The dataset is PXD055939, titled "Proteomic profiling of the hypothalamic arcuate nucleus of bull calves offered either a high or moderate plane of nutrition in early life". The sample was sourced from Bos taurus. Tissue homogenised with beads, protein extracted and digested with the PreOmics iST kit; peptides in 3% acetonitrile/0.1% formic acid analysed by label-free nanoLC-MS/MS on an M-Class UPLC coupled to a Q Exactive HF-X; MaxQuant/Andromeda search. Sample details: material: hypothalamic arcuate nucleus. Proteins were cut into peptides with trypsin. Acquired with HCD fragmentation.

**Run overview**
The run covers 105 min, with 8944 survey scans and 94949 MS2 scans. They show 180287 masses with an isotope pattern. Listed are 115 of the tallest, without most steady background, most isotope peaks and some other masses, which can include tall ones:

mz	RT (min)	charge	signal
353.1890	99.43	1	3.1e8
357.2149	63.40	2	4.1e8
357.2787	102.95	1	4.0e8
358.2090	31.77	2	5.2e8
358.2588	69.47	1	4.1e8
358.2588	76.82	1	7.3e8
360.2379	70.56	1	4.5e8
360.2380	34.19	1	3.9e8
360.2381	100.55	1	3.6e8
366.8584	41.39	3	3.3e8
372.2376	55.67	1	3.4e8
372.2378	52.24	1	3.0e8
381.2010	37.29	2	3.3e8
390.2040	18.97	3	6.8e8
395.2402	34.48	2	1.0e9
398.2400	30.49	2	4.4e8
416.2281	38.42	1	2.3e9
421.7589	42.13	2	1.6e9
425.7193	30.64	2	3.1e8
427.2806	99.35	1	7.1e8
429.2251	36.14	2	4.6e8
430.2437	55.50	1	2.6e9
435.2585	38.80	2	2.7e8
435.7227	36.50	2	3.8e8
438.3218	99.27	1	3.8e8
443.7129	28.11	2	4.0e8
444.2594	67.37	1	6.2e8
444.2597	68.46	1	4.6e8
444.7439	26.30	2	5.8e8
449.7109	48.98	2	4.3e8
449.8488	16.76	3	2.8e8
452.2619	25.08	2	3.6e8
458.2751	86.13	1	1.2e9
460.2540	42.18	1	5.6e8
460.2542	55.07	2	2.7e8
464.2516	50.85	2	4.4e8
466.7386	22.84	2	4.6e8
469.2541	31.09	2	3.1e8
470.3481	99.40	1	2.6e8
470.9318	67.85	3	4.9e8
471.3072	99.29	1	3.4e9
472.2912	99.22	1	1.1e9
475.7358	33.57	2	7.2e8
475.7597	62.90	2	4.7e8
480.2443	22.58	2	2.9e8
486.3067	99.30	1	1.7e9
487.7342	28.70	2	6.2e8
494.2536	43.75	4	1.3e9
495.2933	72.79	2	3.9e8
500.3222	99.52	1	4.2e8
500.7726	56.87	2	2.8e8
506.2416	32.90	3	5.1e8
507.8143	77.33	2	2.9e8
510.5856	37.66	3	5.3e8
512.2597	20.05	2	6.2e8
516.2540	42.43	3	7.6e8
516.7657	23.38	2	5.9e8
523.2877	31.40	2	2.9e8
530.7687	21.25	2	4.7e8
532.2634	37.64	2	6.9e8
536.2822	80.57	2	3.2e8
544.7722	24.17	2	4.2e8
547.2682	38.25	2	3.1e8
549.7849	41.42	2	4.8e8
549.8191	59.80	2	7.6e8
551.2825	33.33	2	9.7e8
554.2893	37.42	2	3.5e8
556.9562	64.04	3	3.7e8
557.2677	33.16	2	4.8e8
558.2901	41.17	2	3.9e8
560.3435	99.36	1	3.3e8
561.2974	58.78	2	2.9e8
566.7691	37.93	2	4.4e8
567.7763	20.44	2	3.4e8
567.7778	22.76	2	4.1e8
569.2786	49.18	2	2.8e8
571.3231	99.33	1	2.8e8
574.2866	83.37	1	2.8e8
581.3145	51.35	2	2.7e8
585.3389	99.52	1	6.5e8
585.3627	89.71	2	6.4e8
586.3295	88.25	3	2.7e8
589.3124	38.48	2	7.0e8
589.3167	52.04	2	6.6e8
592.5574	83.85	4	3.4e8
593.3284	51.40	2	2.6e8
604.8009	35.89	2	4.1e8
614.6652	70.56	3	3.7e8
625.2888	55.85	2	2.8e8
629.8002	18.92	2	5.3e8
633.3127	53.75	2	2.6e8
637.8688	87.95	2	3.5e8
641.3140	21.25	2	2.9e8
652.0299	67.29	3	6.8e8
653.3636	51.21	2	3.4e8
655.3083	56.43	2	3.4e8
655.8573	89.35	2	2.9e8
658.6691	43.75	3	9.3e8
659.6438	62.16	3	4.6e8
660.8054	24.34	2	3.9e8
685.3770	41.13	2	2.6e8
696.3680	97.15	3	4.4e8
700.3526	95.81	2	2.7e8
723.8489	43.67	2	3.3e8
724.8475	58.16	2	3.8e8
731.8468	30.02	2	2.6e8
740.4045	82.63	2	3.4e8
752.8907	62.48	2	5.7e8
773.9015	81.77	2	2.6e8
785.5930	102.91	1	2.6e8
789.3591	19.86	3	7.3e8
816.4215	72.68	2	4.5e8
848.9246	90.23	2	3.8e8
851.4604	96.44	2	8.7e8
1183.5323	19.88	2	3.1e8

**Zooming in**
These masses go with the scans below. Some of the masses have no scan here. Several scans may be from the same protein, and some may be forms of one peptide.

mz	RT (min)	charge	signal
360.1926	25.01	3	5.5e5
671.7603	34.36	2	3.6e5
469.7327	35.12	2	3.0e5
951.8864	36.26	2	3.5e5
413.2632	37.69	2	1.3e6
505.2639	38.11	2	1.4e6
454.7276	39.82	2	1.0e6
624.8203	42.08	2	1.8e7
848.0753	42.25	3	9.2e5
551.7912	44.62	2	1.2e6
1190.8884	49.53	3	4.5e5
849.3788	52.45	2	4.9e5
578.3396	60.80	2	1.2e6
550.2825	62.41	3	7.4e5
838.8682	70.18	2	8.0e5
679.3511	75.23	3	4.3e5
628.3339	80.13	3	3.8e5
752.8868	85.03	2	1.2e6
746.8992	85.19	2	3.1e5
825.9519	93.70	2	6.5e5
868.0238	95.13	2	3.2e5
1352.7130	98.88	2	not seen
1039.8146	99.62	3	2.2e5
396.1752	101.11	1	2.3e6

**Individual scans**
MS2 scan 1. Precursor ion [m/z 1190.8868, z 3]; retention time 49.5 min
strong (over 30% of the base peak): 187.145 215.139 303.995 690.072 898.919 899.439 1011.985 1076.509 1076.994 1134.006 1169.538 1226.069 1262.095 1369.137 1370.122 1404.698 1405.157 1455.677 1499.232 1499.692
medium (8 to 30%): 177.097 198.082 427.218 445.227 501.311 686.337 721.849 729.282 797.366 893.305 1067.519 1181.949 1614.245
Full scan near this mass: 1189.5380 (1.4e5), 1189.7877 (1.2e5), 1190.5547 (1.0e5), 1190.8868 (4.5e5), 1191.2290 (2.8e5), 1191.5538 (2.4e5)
Leading candidate: TLETESTASQALADEPEPEGAAGQAQENQDTRPK via the M+1 peak
P(correct): 0.65
Runners-up: TLETESTASQ(deam)ALADEPEPEGAAGQAQENQDTRPK (0.15); another sequence or form (0.20)
The extra dalton could be deamidation or an isotope peak.
From: MAGE family member D2 (MAGED2, Q17QL4), if the peptide is right
Annotation under the best match:
* 187.145 = a2
* 215.139 = b2
* 427.218 = b4-18
* 445.227 = b4
* 501.311 = y4
* 686.337 = y12(2+)
* 721.849 = y13(2+)
* 898.919 = y17(2+)
* 1011.985 = y19(2+)
* 1076.509 = y20(2+)
* 1134.006 = y21(2+)
* 1169.538 = y22(2+)
* 1226.069 = y23(2+)
* 1369.137 = y26(2+)

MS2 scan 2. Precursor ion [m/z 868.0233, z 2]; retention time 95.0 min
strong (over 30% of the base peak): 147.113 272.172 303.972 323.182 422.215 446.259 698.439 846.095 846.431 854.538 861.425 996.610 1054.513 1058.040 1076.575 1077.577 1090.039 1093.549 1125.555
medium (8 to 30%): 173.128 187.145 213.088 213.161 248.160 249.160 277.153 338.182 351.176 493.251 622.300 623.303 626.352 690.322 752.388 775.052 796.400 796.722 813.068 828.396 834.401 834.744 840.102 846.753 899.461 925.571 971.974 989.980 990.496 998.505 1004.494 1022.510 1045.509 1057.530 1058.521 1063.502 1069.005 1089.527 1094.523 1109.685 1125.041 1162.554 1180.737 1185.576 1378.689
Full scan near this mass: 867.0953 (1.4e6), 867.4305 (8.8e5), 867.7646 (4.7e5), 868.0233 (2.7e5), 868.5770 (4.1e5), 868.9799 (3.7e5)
Leading candidate: IVVDQAIAAGVPVEIIK
P(correct): 0.99
Runners-up: none
From: Guanylate cyclase soluble subunit alpha-1 (GUCY1A1, P19687)
Annotation:
* 147.113 = y1
* 213.161 = b2
* 626.352 = b6
* 698.439 = y6
* 854.538 = y8
* 925.571 = y9
* 996.610 = y10
* 1109.685 = y11
* 1180.737 = y12

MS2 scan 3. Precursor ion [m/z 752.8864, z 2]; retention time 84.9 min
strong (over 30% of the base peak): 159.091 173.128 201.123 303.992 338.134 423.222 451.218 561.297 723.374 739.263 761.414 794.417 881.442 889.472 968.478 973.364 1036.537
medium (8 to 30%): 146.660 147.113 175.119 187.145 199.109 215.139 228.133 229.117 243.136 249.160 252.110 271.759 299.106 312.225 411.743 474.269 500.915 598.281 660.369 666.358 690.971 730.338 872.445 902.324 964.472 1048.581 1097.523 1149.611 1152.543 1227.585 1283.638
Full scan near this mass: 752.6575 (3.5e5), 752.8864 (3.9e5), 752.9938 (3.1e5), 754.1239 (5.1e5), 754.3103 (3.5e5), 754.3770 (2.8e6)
Leading candidate: EPELFQTVSEGLR
P(correct): 0.99
Runners-up: none
From: EH domain-containing protein 1 (EHD1, Q5E9R3)
Annotation:
* 175.119 = y1
* 199.109 = a2
* 338.134 = b3-18
* 451.218 = b4-18
* 474.269 = y4
* 561.297 = y5
* 598.281 = b5-18
* 660.369 = y6
* 761.414 = y7
* 872.445 = y8-17
* 889.472 = y8
* 1036.537 = y9
* 1149.611 = y10

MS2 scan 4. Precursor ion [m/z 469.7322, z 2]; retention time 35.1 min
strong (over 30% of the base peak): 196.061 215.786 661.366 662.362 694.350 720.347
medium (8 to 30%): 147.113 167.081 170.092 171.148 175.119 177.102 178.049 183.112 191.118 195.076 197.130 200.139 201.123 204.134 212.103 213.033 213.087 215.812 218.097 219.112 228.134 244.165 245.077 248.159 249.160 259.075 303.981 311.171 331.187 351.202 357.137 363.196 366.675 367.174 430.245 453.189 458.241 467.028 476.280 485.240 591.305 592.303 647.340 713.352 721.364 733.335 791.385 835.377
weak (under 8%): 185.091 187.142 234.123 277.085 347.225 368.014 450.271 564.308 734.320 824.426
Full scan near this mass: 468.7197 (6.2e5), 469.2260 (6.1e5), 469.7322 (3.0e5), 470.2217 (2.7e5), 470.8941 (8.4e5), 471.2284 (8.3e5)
Leading candidate: FAEDLTSR
P(correct): 0.90
Runners-up: none
From: WASH complex subunit 4 (WASHC4, A0A3Q1MJ20)
Annotation:
* 175.119 = y1
* 191.118 = a2
* 219.112 = b2
* 363.196 = y3
* 476.280 = y4
* 591.305 = y5
* 720.347 = y6
* 791.385 = y7
Probably mixed in: EM(ox)PNVFGK (2+), giving y1 147.113, y2 204.134, b2 277.085, y3 351.202, y4 450.271, y5 564.308, y6 661.366

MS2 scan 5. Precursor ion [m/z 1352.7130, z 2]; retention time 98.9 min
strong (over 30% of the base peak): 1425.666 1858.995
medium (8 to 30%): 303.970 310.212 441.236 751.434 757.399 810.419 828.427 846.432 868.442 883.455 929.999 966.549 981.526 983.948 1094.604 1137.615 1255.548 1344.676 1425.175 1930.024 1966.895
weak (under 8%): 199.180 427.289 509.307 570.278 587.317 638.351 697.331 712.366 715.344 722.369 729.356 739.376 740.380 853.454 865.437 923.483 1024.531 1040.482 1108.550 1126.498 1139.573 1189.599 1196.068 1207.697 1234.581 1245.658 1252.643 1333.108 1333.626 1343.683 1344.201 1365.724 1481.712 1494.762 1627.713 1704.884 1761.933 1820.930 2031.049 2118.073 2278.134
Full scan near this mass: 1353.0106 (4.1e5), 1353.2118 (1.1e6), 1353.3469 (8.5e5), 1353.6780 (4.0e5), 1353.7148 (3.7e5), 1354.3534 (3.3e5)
Leading candidate: LTLVC(cam)STAPGPLELDLTGDLESFKK
P(correct): 0.99
Runners-up: none
From: Rho GDP-dissociation inhibitor 1 (ARHGDIA, P19803)
Annotation:
* 310.212 = b3-18
* 427.289 = b4
* 509.307 = y4
* 587.317 = b5
* 638.351 = y5
* 739.376 = y13-17(2+)
* 751.434 = y6
* 757.399 = b7-18
* 828.427 = b8-18
* 846.432 = b8
* 923.483 = y8
* 929.999 = y17(2+)
* 1024.531 = y9
* 1137.615 = y10
* 1139.573 = y21(2+)
* 1245.658 = y23(2+)
* 1252.643 = y11
* 1343.683 = prec-18(2+)
* 1344.201 = prec-17(2+)
* 1365.724 = y12
* 1494.762 = y13
* 1704.884 = y15
* 1761.933 = y16
* 1820.930 = b18-18
* 1858.995 = y17
* 1930.024 = y18
* 2031.049 = y19
* 2118.073 = y20
* 2278.134 = y21

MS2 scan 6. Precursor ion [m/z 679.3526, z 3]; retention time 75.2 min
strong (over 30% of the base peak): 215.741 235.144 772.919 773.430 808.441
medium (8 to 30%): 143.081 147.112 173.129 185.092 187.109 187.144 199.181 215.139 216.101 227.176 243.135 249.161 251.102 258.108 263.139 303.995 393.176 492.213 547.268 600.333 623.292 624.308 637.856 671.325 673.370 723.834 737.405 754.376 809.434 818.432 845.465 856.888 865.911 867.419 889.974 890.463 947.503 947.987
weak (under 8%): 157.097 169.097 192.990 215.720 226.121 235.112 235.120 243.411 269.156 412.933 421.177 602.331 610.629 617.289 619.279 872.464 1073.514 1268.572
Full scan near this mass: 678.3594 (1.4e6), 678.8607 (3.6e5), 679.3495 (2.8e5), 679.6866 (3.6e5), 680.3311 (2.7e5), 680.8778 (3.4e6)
Leading candidate: AADYAAQAAQLRSALESTAK
P(correct): 0.90
Runners-up: none
From: Heme-binding protein 1 (HEBP1, Q148C9)
Annotation:
* 143.081 = b2
* 147.112 = y1
* 258.108 = b3
* 393.176 = a4
* 421.177 = b4
* 492.213 = b5
* 602.331 = y11(2+)
* 637.856 = y12(2+)
* 673.370 = y13(2+)
* 737.405 = y14(2+)
* 772.919 = y15(2+)
* 808.441 = y16(2+)
* 889.974 = y17(2+)
* 947.503 = y18(2+)

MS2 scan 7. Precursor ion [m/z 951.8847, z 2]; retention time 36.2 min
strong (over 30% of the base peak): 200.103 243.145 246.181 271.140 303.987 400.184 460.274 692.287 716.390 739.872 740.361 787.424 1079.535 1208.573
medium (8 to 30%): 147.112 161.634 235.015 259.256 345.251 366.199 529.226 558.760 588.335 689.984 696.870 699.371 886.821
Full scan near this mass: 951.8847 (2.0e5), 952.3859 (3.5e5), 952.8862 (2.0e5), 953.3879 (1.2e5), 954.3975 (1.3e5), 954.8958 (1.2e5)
Leading candidate: no confident match

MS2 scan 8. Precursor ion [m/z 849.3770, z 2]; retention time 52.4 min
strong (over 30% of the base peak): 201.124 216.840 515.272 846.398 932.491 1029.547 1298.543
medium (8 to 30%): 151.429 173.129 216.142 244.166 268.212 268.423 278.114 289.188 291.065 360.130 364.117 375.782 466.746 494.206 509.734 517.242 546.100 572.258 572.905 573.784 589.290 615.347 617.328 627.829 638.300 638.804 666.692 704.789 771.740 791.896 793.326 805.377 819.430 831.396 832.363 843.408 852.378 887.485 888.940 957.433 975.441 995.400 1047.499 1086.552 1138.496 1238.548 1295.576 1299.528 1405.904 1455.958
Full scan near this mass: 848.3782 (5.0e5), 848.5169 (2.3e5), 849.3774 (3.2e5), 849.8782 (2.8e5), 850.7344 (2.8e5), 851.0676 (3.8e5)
Leading candidate: SLAQC(cam)YEGGDDRLVD
P(correct): 0.90
Runners-up: none
From: Protein misato homolog 1 (MSTO1, A5D9D4)
Annotation:
* 173.129 = a2
* 201.124 = b2
* 244.166 = a3
* 617.328 = y5
* 704.789 = y12-18(2+)
* 846.398 = y8
* 957.433 = y9-18
* 975.441 = y9
* 1138.496 = y10
* 1298.543 = y11

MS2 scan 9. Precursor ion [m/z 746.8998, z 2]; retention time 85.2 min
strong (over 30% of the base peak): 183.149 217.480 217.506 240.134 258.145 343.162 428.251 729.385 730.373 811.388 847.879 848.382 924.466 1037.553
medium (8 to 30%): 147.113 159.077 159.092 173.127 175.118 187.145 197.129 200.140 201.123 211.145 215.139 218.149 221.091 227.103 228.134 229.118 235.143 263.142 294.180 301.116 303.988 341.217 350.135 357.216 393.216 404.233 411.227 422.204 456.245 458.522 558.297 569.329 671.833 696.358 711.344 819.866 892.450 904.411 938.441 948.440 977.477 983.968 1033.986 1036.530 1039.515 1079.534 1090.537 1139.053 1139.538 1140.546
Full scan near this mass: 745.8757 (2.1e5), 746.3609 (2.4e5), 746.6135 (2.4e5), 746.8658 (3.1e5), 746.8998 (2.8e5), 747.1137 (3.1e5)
Leading candidate: LDNLLLDTEGYVK
P(correct): 0.99
Runners-up: none
From: Serine/threonine-protein kinase N1 (PKN1, A1A4I4)
Annotation:
* 147.113 = y1
* 201.123 = a2
* 229.118 = b2
* 341.217 = NLL internal
* 343.162 = b3
* 350.135 = EGY internal
* 428.251 = a4
* 456.245 = b4
* 569.329 = b5
* 696.358 = y6
* 811.388 = y7
* 924.466 = y8
* 1037.553 = y9

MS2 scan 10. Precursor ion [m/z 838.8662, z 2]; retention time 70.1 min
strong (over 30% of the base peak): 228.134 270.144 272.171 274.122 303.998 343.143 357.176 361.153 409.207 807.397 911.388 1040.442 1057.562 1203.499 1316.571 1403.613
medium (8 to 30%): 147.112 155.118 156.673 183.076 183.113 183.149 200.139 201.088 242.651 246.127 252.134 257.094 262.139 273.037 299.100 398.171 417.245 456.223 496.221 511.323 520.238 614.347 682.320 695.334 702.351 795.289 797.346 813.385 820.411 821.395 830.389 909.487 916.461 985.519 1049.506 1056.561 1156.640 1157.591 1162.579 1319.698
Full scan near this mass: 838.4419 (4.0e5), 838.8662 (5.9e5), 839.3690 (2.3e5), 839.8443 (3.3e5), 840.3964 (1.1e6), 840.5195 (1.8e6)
Leading candidate: LC(cam)SLYENDC(cam)IFDK
P(correct): 0.99
Runners-up: none
From: Serine/threonine-protein phosphatase 2A 55 kDa regulatory subunit B (PPP2R2A, A0AAA9SXD4)
Annotation:
* 147.112 = y1
* 246.127 = a2
* 262.139 = y2
* 274.122 = b2
* 343.143 = b3-18
* 361.153 = b3
* 409.207 = y3
* 456.223 = b4-18
* 520.238 = LYEN internal
* 682.320 = y5
* 797.346 = y6
* 911.388 = y7
* 1040.442 = y8
* 1203.499 = y9
* 1316.571 = y10
* 1403.613 = y11

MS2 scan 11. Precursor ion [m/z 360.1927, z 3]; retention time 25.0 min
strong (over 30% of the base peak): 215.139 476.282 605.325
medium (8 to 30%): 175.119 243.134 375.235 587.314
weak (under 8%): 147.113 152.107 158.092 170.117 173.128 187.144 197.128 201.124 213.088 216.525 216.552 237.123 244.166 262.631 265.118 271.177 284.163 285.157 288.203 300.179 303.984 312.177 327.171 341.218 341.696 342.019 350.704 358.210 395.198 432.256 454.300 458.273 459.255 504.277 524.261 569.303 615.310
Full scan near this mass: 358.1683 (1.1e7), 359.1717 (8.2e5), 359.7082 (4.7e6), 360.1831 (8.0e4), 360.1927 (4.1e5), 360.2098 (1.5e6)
Leading candidate: VPTSGIPDHR
P(correct): 0.90
Runners-up: none
From: Mitochondrial antiviral-signaling protein (MAVS, A0A3Q1MIH6)
Annotation:
* 158.092 = y1-17
* 175.119 = y1
* 197.128 = b2
* 262.631 = y4(2+)
* 312.177 = y2
* 327.171 = y9(3+)
* 524.261 = y4

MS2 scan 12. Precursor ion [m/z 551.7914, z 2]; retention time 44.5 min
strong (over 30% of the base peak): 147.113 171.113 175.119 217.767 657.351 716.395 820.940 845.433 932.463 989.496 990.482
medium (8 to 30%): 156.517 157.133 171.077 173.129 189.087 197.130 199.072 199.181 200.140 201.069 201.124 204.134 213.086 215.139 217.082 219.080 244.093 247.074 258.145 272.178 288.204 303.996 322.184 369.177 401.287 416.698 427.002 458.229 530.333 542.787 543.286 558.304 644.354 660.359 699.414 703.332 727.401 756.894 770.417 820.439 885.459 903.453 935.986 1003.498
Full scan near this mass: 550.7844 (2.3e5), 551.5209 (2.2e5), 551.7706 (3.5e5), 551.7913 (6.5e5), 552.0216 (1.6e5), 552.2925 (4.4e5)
Leading candidate: LGSEGEELIR
P(correct): 0.99
Runners-up: none
From: Neutral amino acid transporter A (SLC1A4, A2VDL4)
Annotation:
* 171.113 = b2
* 175.119 = y1
* 258.145 = b3
* 288.204 = y2
* 369.177 = b4-18
* 401.287 = y3
* 458.229 = y8-17(2+)
* 530.333 = y4
* 542.787 = prec-18(2+)
* 543.286 = prec-18(2+) iso1
* 716.395 = y6
* 845.433 = y7
* 932.463 = y8
* 989.496 = y9

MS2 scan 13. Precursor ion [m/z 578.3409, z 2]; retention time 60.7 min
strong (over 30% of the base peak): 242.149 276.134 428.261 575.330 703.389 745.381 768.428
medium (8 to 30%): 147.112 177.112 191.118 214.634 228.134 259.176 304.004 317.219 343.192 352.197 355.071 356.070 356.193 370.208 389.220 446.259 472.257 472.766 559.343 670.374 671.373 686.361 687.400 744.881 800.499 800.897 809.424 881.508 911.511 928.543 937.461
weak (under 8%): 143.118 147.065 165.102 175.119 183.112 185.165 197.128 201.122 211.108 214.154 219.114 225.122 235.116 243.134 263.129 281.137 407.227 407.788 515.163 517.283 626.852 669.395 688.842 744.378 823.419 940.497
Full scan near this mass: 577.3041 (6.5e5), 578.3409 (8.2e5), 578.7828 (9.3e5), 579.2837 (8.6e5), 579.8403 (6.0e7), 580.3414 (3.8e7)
Leading candidate: LNQLQLEGLK
P(correct): 0.99
Runners-up: none
From: Calcium-independent phospholipase A2-gamma (PNPLA8, A0AAA9RYE9)
Annotation:
* 147.112 = y1
* 211.108 = b2-17
* 228.134 = b2
* 317.219 = y3
* 356.193 = b3
* 446.259 = y4
* 559.343 = y5
* 669.395 = y6-18
* 670.374 = y6-17
* 687.400 = y6
* 911.511 = y8-17
* 928.543 = y8
Probably mixed in: FQIPPNAELK (2+), giving b2 276.134, b3 389.220, y6 671.373, y7 768.428, y8 881.508

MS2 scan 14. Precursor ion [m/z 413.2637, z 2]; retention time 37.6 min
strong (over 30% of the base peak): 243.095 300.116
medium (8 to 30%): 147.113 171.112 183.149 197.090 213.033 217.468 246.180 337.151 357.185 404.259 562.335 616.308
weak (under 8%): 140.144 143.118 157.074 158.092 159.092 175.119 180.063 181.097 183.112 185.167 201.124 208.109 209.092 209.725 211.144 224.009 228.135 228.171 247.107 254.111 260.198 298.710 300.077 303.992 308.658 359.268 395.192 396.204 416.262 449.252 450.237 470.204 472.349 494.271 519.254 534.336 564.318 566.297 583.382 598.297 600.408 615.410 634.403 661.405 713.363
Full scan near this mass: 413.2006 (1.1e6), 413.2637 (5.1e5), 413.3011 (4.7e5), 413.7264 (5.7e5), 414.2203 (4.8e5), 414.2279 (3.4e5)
Leading candidate: QPQLIVK
P(correct): 0.95
Runners-up: none
From: Protocadherin 7 (PCDH7, A0AAA9SRL1)
Annotation:
* 147.113 = y1
* 208.109 = b2-18
* 209.092 = b2-17
* 228.171 = y2-18
* 246.180 = y2
* 337.151 = b3-17
* 359.268 = y3
* 404.259 = prec-18(2+)
* 449.252 = b4-18
* 450.237 = b4-17
* 472.349 = y4
* 562.335 = b5-18
* 583.382 = y5-17
* 600.408 = y5
* 661.405 = b6-18

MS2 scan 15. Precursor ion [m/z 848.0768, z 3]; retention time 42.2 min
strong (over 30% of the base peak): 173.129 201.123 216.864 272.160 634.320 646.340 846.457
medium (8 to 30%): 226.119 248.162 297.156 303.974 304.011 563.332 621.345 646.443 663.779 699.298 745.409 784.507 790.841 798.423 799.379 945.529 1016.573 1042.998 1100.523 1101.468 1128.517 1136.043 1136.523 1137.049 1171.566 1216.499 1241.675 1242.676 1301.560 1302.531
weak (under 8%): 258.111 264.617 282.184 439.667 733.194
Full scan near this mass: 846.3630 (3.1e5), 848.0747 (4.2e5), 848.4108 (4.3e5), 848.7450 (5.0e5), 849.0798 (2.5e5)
Leading candidate: SLAADTNM(ox)QHTDPQAVTVPATETK
P(correct): 0.90
Runners-up: none
From: MAGE family member D2 (MAGED2, Q17QL4)
Annotation:
* 173.129 = a2
* 201.123 = b2
* 226.119 = PQ internal
* 248.162 = y2
* 258.111 = AAD internal
* 272.160 = b3
* 297.156 = PQA internal
* 621.345 = y12(2+)
* 646.340 = y6
* 745.409 = y7
* 790.841 = b15-17(2+)
* 846.457 = y8
* 945.529 = y9
* 1016.573 = y10
* 1042.998 = y19(2+)
* 1100.523 = y20(2+)
* 1136.043 = y21(2+)
* 1171.566 = y22(2+)
* 1241.675 = y12
* 1242.676 = y12 iso1
* 1301.560 = b12

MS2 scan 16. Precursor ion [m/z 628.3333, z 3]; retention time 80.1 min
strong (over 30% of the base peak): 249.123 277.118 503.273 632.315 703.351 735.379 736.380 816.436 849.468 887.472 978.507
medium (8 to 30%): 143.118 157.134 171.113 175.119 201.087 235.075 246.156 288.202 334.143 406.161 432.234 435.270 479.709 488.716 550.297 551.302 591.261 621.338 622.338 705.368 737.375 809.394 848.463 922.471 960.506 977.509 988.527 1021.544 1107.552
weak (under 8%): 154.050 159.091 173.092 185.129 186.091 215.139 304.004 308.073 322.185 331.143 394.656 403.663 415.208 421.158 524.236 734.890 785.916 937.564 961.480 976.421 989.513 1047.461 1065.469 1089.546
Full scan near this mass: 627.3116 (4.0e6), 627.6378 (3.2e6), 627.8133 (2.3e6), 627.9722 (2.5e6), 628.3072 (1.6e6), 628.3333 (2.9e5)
Leading candidate: EALTSESDISIAHVLAAR
P(correct): 0.70
Runners-up: another sequence or form (0.30)
From: Family with sequence similarity 98 member C (FAM98C, G3N060), if the peptide is right
Annotation:
* 173.092 = a2
* 175.119 = y1
* 201.087 = b2
* 246.156 = y2
* 734.890 = y14(2+)
* 937.564 = y9
Probably mixed in: FEELNADLFR (2+), giving b2 277.118, y2 322.185, b3 406.161, y3 435.270, y4 550.297, y5 621.338, y6 735.379, y7 848.463, y8 977.509

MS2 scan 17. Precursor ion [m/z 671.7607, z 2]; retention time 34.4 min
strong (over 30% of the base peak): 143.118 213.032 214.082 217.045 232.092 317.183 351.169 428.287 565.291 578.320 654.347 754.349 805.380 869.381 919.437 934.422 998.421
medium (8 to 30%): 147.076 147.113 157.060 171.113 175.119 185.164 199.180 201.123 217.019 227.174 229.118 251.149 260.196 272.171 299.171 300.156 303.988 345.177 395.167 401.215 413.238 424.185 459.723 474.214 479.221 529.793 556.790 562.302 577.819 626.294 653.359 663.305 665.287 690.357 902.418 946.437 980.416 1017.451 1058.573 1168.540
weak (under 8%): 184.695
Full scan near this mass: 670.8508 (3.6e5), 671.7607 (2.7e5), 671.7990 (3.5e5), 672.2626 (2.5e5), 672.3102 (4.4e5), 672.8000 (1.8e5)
Leading candidate: not identified

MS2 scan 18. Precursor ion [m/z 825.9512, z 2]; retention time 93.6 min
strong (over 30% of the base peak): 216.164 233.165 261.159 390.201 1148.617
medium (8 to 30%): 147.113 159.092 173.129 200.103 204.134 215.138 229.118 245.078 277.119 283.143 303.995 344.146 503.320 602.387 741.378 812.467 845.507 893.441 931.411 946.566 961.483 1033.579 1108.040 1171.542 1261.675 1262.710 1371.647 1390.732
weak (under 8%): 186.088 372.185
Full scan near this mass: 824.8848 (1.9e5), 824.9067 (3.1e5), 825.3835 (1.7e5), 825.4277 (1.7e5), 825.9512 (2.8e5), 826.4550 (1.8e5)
Leading candidate: LFEIDSTSGVVSLVGK
P(correct): 0.99
Runners-up: none
From: Protocadherin 7 (PCDH7, A0AAA9SRL1)
Annotation:
* 147.113 = y1
* 204.134 = y2
* 229.118 = ID internal
* 233.165 = a2
* 261.159 = b2
* 277.119 = FE internal
* 372.185 = b3-18
* 390.201 = b3
* 503.320 = y5
* 602.387 = y6
* 845.507 = y9
* 893.441 = b8
* 946.566 = y10
* 1033.579 = y11
* 1148.617 = y12
* 1261.675 = y13
* 1390.732 = y14

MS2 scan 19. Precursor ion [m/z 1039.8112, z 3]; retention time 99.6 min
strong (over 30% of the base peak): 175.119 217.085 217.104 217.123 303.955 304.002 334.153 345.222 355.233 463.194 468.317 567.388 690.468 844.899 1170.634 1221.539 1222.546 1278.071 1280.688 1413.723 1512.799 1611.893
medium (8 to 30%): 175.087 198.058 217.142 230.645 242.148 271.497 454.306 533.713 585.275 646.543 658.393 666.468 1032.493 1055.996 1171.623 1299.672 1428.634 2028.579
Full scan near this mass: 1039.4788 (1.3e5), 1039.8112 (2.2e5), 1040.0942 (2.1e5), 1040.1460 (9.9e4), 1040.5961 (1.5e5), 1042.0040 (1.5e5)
Leading candidate: unassigned

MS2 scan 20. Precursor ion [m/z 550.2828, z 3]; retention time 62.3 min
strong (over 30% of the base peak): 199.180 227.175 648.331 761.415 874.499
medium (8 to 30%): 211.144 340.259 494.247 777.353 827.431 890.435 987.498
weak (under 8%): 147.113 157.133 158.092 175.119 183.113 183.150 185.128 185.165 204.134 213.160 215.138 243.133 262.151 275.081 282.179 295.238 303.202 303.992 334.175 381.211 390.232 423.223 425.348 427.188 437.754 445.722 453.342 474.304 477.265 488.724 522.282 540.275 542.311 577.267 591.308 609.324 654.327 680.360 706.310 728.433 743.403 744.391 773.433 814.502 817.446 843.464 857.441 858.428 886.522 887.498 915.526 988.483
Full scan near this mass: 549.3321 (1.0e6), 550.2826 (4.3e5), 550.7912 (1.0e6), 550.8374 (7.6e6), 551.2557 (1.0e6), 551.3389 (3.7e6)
Leading candidate: GSASVFIPHVTENYK
P(correct): 0.60
Runners-up: another sequence or form (0.40)
From: Ubiquitin like modifier activating enzyme 7 (UBA7, F6Q4D3), if the peptide is right
Annotation:
* 147.113 = y1
* 445.722 = y7(2+)
* 494.247 = y8(2+)
* 744.391 = y13-17(2+)
* 890.435 = y7
* 987.498 = y8
Probably mixed in: LLIIGNSSVGK (2+), giving y2 204.134, b2 227.175, y3 303.202, b3 340.259, y4 390.232, b4 453.342, y5 477.265, y6 591.308, y7 648.331, y8 761.415, y9 874.499

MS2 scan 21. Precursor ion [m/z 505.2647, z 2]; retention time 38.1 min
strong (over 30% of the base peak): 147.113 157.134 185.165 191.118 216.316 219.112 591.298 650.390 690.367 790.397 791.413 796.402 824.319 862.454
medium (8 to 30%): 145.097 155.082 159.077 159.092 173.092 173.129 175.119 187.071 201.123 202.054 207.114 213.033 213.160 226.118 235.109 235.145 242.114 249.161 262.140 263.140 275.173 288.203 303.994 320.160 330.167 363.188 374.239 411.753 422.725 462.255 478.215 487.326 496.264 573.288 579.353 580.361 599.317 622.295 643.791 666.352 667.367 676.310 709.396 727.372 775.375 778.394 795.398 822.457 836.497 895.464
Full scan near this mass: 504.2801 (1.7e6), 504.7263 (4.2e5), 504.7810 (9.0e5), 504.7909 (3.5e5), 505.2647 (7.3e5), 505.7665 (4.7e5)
Leading candidate: FATVEVTDK
P(correct): 0.99
Runners-up: none
From: Heme-binding protein 1 (HEBP1, Q148C9)
Annotation:
* 147.113 = y1
* 191.118 = a2
* 219.112 = b2
* 262.140 = y2
* 320.160 = b3
* 330.167 = TVE internal
* 363.188 = y3
* 422.725 = y8-18(2+)
* 462.255 = y4
* 573.288 = y5-18
* 591.298 = y5
* 690.367 = y6
* 791.413 = y7
* 862.454 = y8

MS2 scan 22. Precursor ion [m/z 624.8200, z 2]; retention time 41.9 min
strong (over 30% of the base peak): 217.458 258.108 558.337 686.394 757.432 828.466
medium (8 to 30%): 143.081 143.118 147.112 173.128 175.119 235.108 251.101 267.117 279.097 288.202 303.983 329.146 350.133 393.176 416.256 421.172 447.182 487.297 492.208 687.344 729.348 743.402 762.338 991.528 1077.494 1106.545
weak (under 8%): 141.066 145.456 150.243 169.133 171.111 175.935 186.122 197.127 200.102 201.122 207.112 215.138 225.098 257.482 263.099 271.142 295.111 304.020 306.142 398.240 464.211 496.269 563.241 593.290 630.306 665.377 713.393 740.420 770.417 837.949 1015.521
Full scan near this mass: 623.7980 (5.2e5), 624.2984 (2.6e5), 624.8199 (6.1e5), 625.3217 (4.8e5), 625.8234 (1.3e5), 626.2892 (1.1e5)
Relative to scan 6, the neutral mass is about 787.41 Da lighter. Recurring here: scan 6's b2, b3, b4 and b5. Moved by the same mass, divided by the ion's charge: that scan's y17(2+) to 496.269 (y9(2+) here).
Leading candidate: AADYAAQAAQLR
P(correct): 0.99
Runners-up: none
From: Heme-binding protein 1 (HEBP1, Q148C9)
Annotation:
* 143.081 = b2
* 175.119 = y1
* 200.102 = AQ internal
* 207.112 = YA-28 internal
* 235.108 = YA internal
* 251.101 = DY-28 internal
* 258.108 = b3
* 271.142 = AAQ internal
* 279.097 = DY internal
* 288.202 = y2
* 306.142 = YAA internal
* 350.133 = ADY internal
* 393.176 = a4
* 416.256 = y3
* 421.172 = b4
* 464.211 = a5
* 487.297 = y4
* 492.208 = b5
* 496.269 = y9(2+)
* 558.337 = y5
* 563.241 = b6
* 686.394 = y6
* 757.432 = y7
* 762.338 = b8
* 828.466 = y8
* 991.528 = y9
* 1106.545 = y10

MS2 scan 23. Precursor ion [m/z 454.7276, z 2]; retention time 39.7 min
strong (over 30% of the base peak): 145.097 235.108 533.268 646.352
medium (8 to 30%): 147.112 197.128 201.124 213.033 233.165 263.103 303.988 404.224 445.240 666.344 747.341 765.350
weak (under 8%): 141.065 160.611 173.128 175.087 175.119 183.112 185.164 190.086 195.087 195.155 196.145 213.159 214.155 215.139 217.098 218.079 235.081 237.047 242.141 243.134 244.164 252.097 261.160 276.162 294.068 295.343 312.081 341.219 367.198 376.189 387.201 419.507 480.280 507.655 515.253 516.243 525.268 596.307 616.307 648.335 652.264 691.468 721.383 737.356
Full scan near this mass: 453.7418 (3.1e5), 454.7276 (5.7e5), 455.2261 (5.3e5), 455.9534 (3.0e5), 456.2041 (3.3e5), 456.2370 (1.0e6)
Leading candidate: DFLEQTR
P(correct): 0.99
Runners-up: none
From: BoLa class II histocompatibility antigen, DQB*0101 beta chain (BoLA-DQB, Q9TVC8)
Annotation:
* 175.119 = y1
* 215.139 = LE-28 internal
* 233.165 = FL-28 internal
* 235.108 = a2
* 243.134 = LE internal
* 261.160 = FL internal
* 263.103 = b2
* 376.189 = b3
* 387.201 = y3-17
* 404.224 = y3
* 515.253 = y4-18
* 516.243 = y4-17
* 533.268 = y4
* 646.352 = y5

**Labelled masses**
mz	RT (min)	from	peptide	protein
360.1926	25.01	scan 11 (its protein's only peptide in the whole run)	VPTSGIPDHR	MAVS (rests on one peptide)
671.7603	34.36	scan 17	unassigned	-
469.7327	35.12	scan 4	FAEDLTSR	WASHC4
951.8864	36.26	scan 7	unassigned	-
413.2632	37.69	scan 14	QPQLIVK	PCDH7
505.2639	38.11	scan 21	FATVEVTDK	HEBP1
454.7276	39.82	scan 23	DFLEQTR	BoLA-DQB
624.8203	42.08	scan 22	AADYAAQAAQLR	HEBP1
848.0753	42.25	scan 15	SLAADTNM(ox)QHTDPQAVTVPATETK	MAGED2
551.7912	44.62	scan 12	LGSEGEELIR	SLC1A4
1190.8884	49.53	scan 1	TLETESTASQALADEPEPEGAAGQAQENQDTRPK via the M+1 peak (uncertain)	MAGED2, if the peptide is right
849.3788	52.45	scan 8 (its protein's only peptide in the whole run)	SLAQC(cam)YEGGDDRLVD	MSTO1 (rests on one peptide)
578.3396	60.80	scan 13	LNQLQLEGLK	PNPLA8
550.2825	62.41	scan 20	GSASVFIPHVTENYK (uncertain)	UBA7, if the peptide is right
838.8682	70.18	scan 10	LC(cam)SLYENDC(cam)IFDK	PPP2R2A
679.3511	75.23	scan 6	AADYAAQAAQLRSALESTAK	HEBP1
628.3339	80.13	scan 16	EALTSESDISIAHVLAAR (uncertain)	FAM98C, if the peptide is right
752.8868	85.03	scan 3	EPELFQTVSEGLR	EHD1
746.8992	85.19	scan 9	LDNLLLDTEGYVK	PKN1
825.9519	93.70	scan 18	LFEIDSTSGVVSLVGK	PCDH7
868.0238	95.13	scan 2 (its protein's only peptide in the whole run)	IVVDQAIAAGVPVEIIK	GUCY1A1 (rests on one peptide)
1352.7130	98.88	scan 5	LTLVC(cam)STAPGPLELDLTGDLESFKK	ARHGDIA
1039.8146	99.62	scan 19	unassigned	-
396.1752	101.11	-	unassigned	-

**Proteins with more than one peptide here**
- Scans 6, 21 and 22: 3 peptides of Heme-binding protein 1 (HEBP1, Q148C9). These scans cover residues 41-49 and 141-160 of its 191 residues.
- Scans 14 and 18: 2 peptides of Protocadherin 7 (PCDH7, A0AAA9SRL1). These scans cover residues 259-265 and 793-808 of its 1277 residues.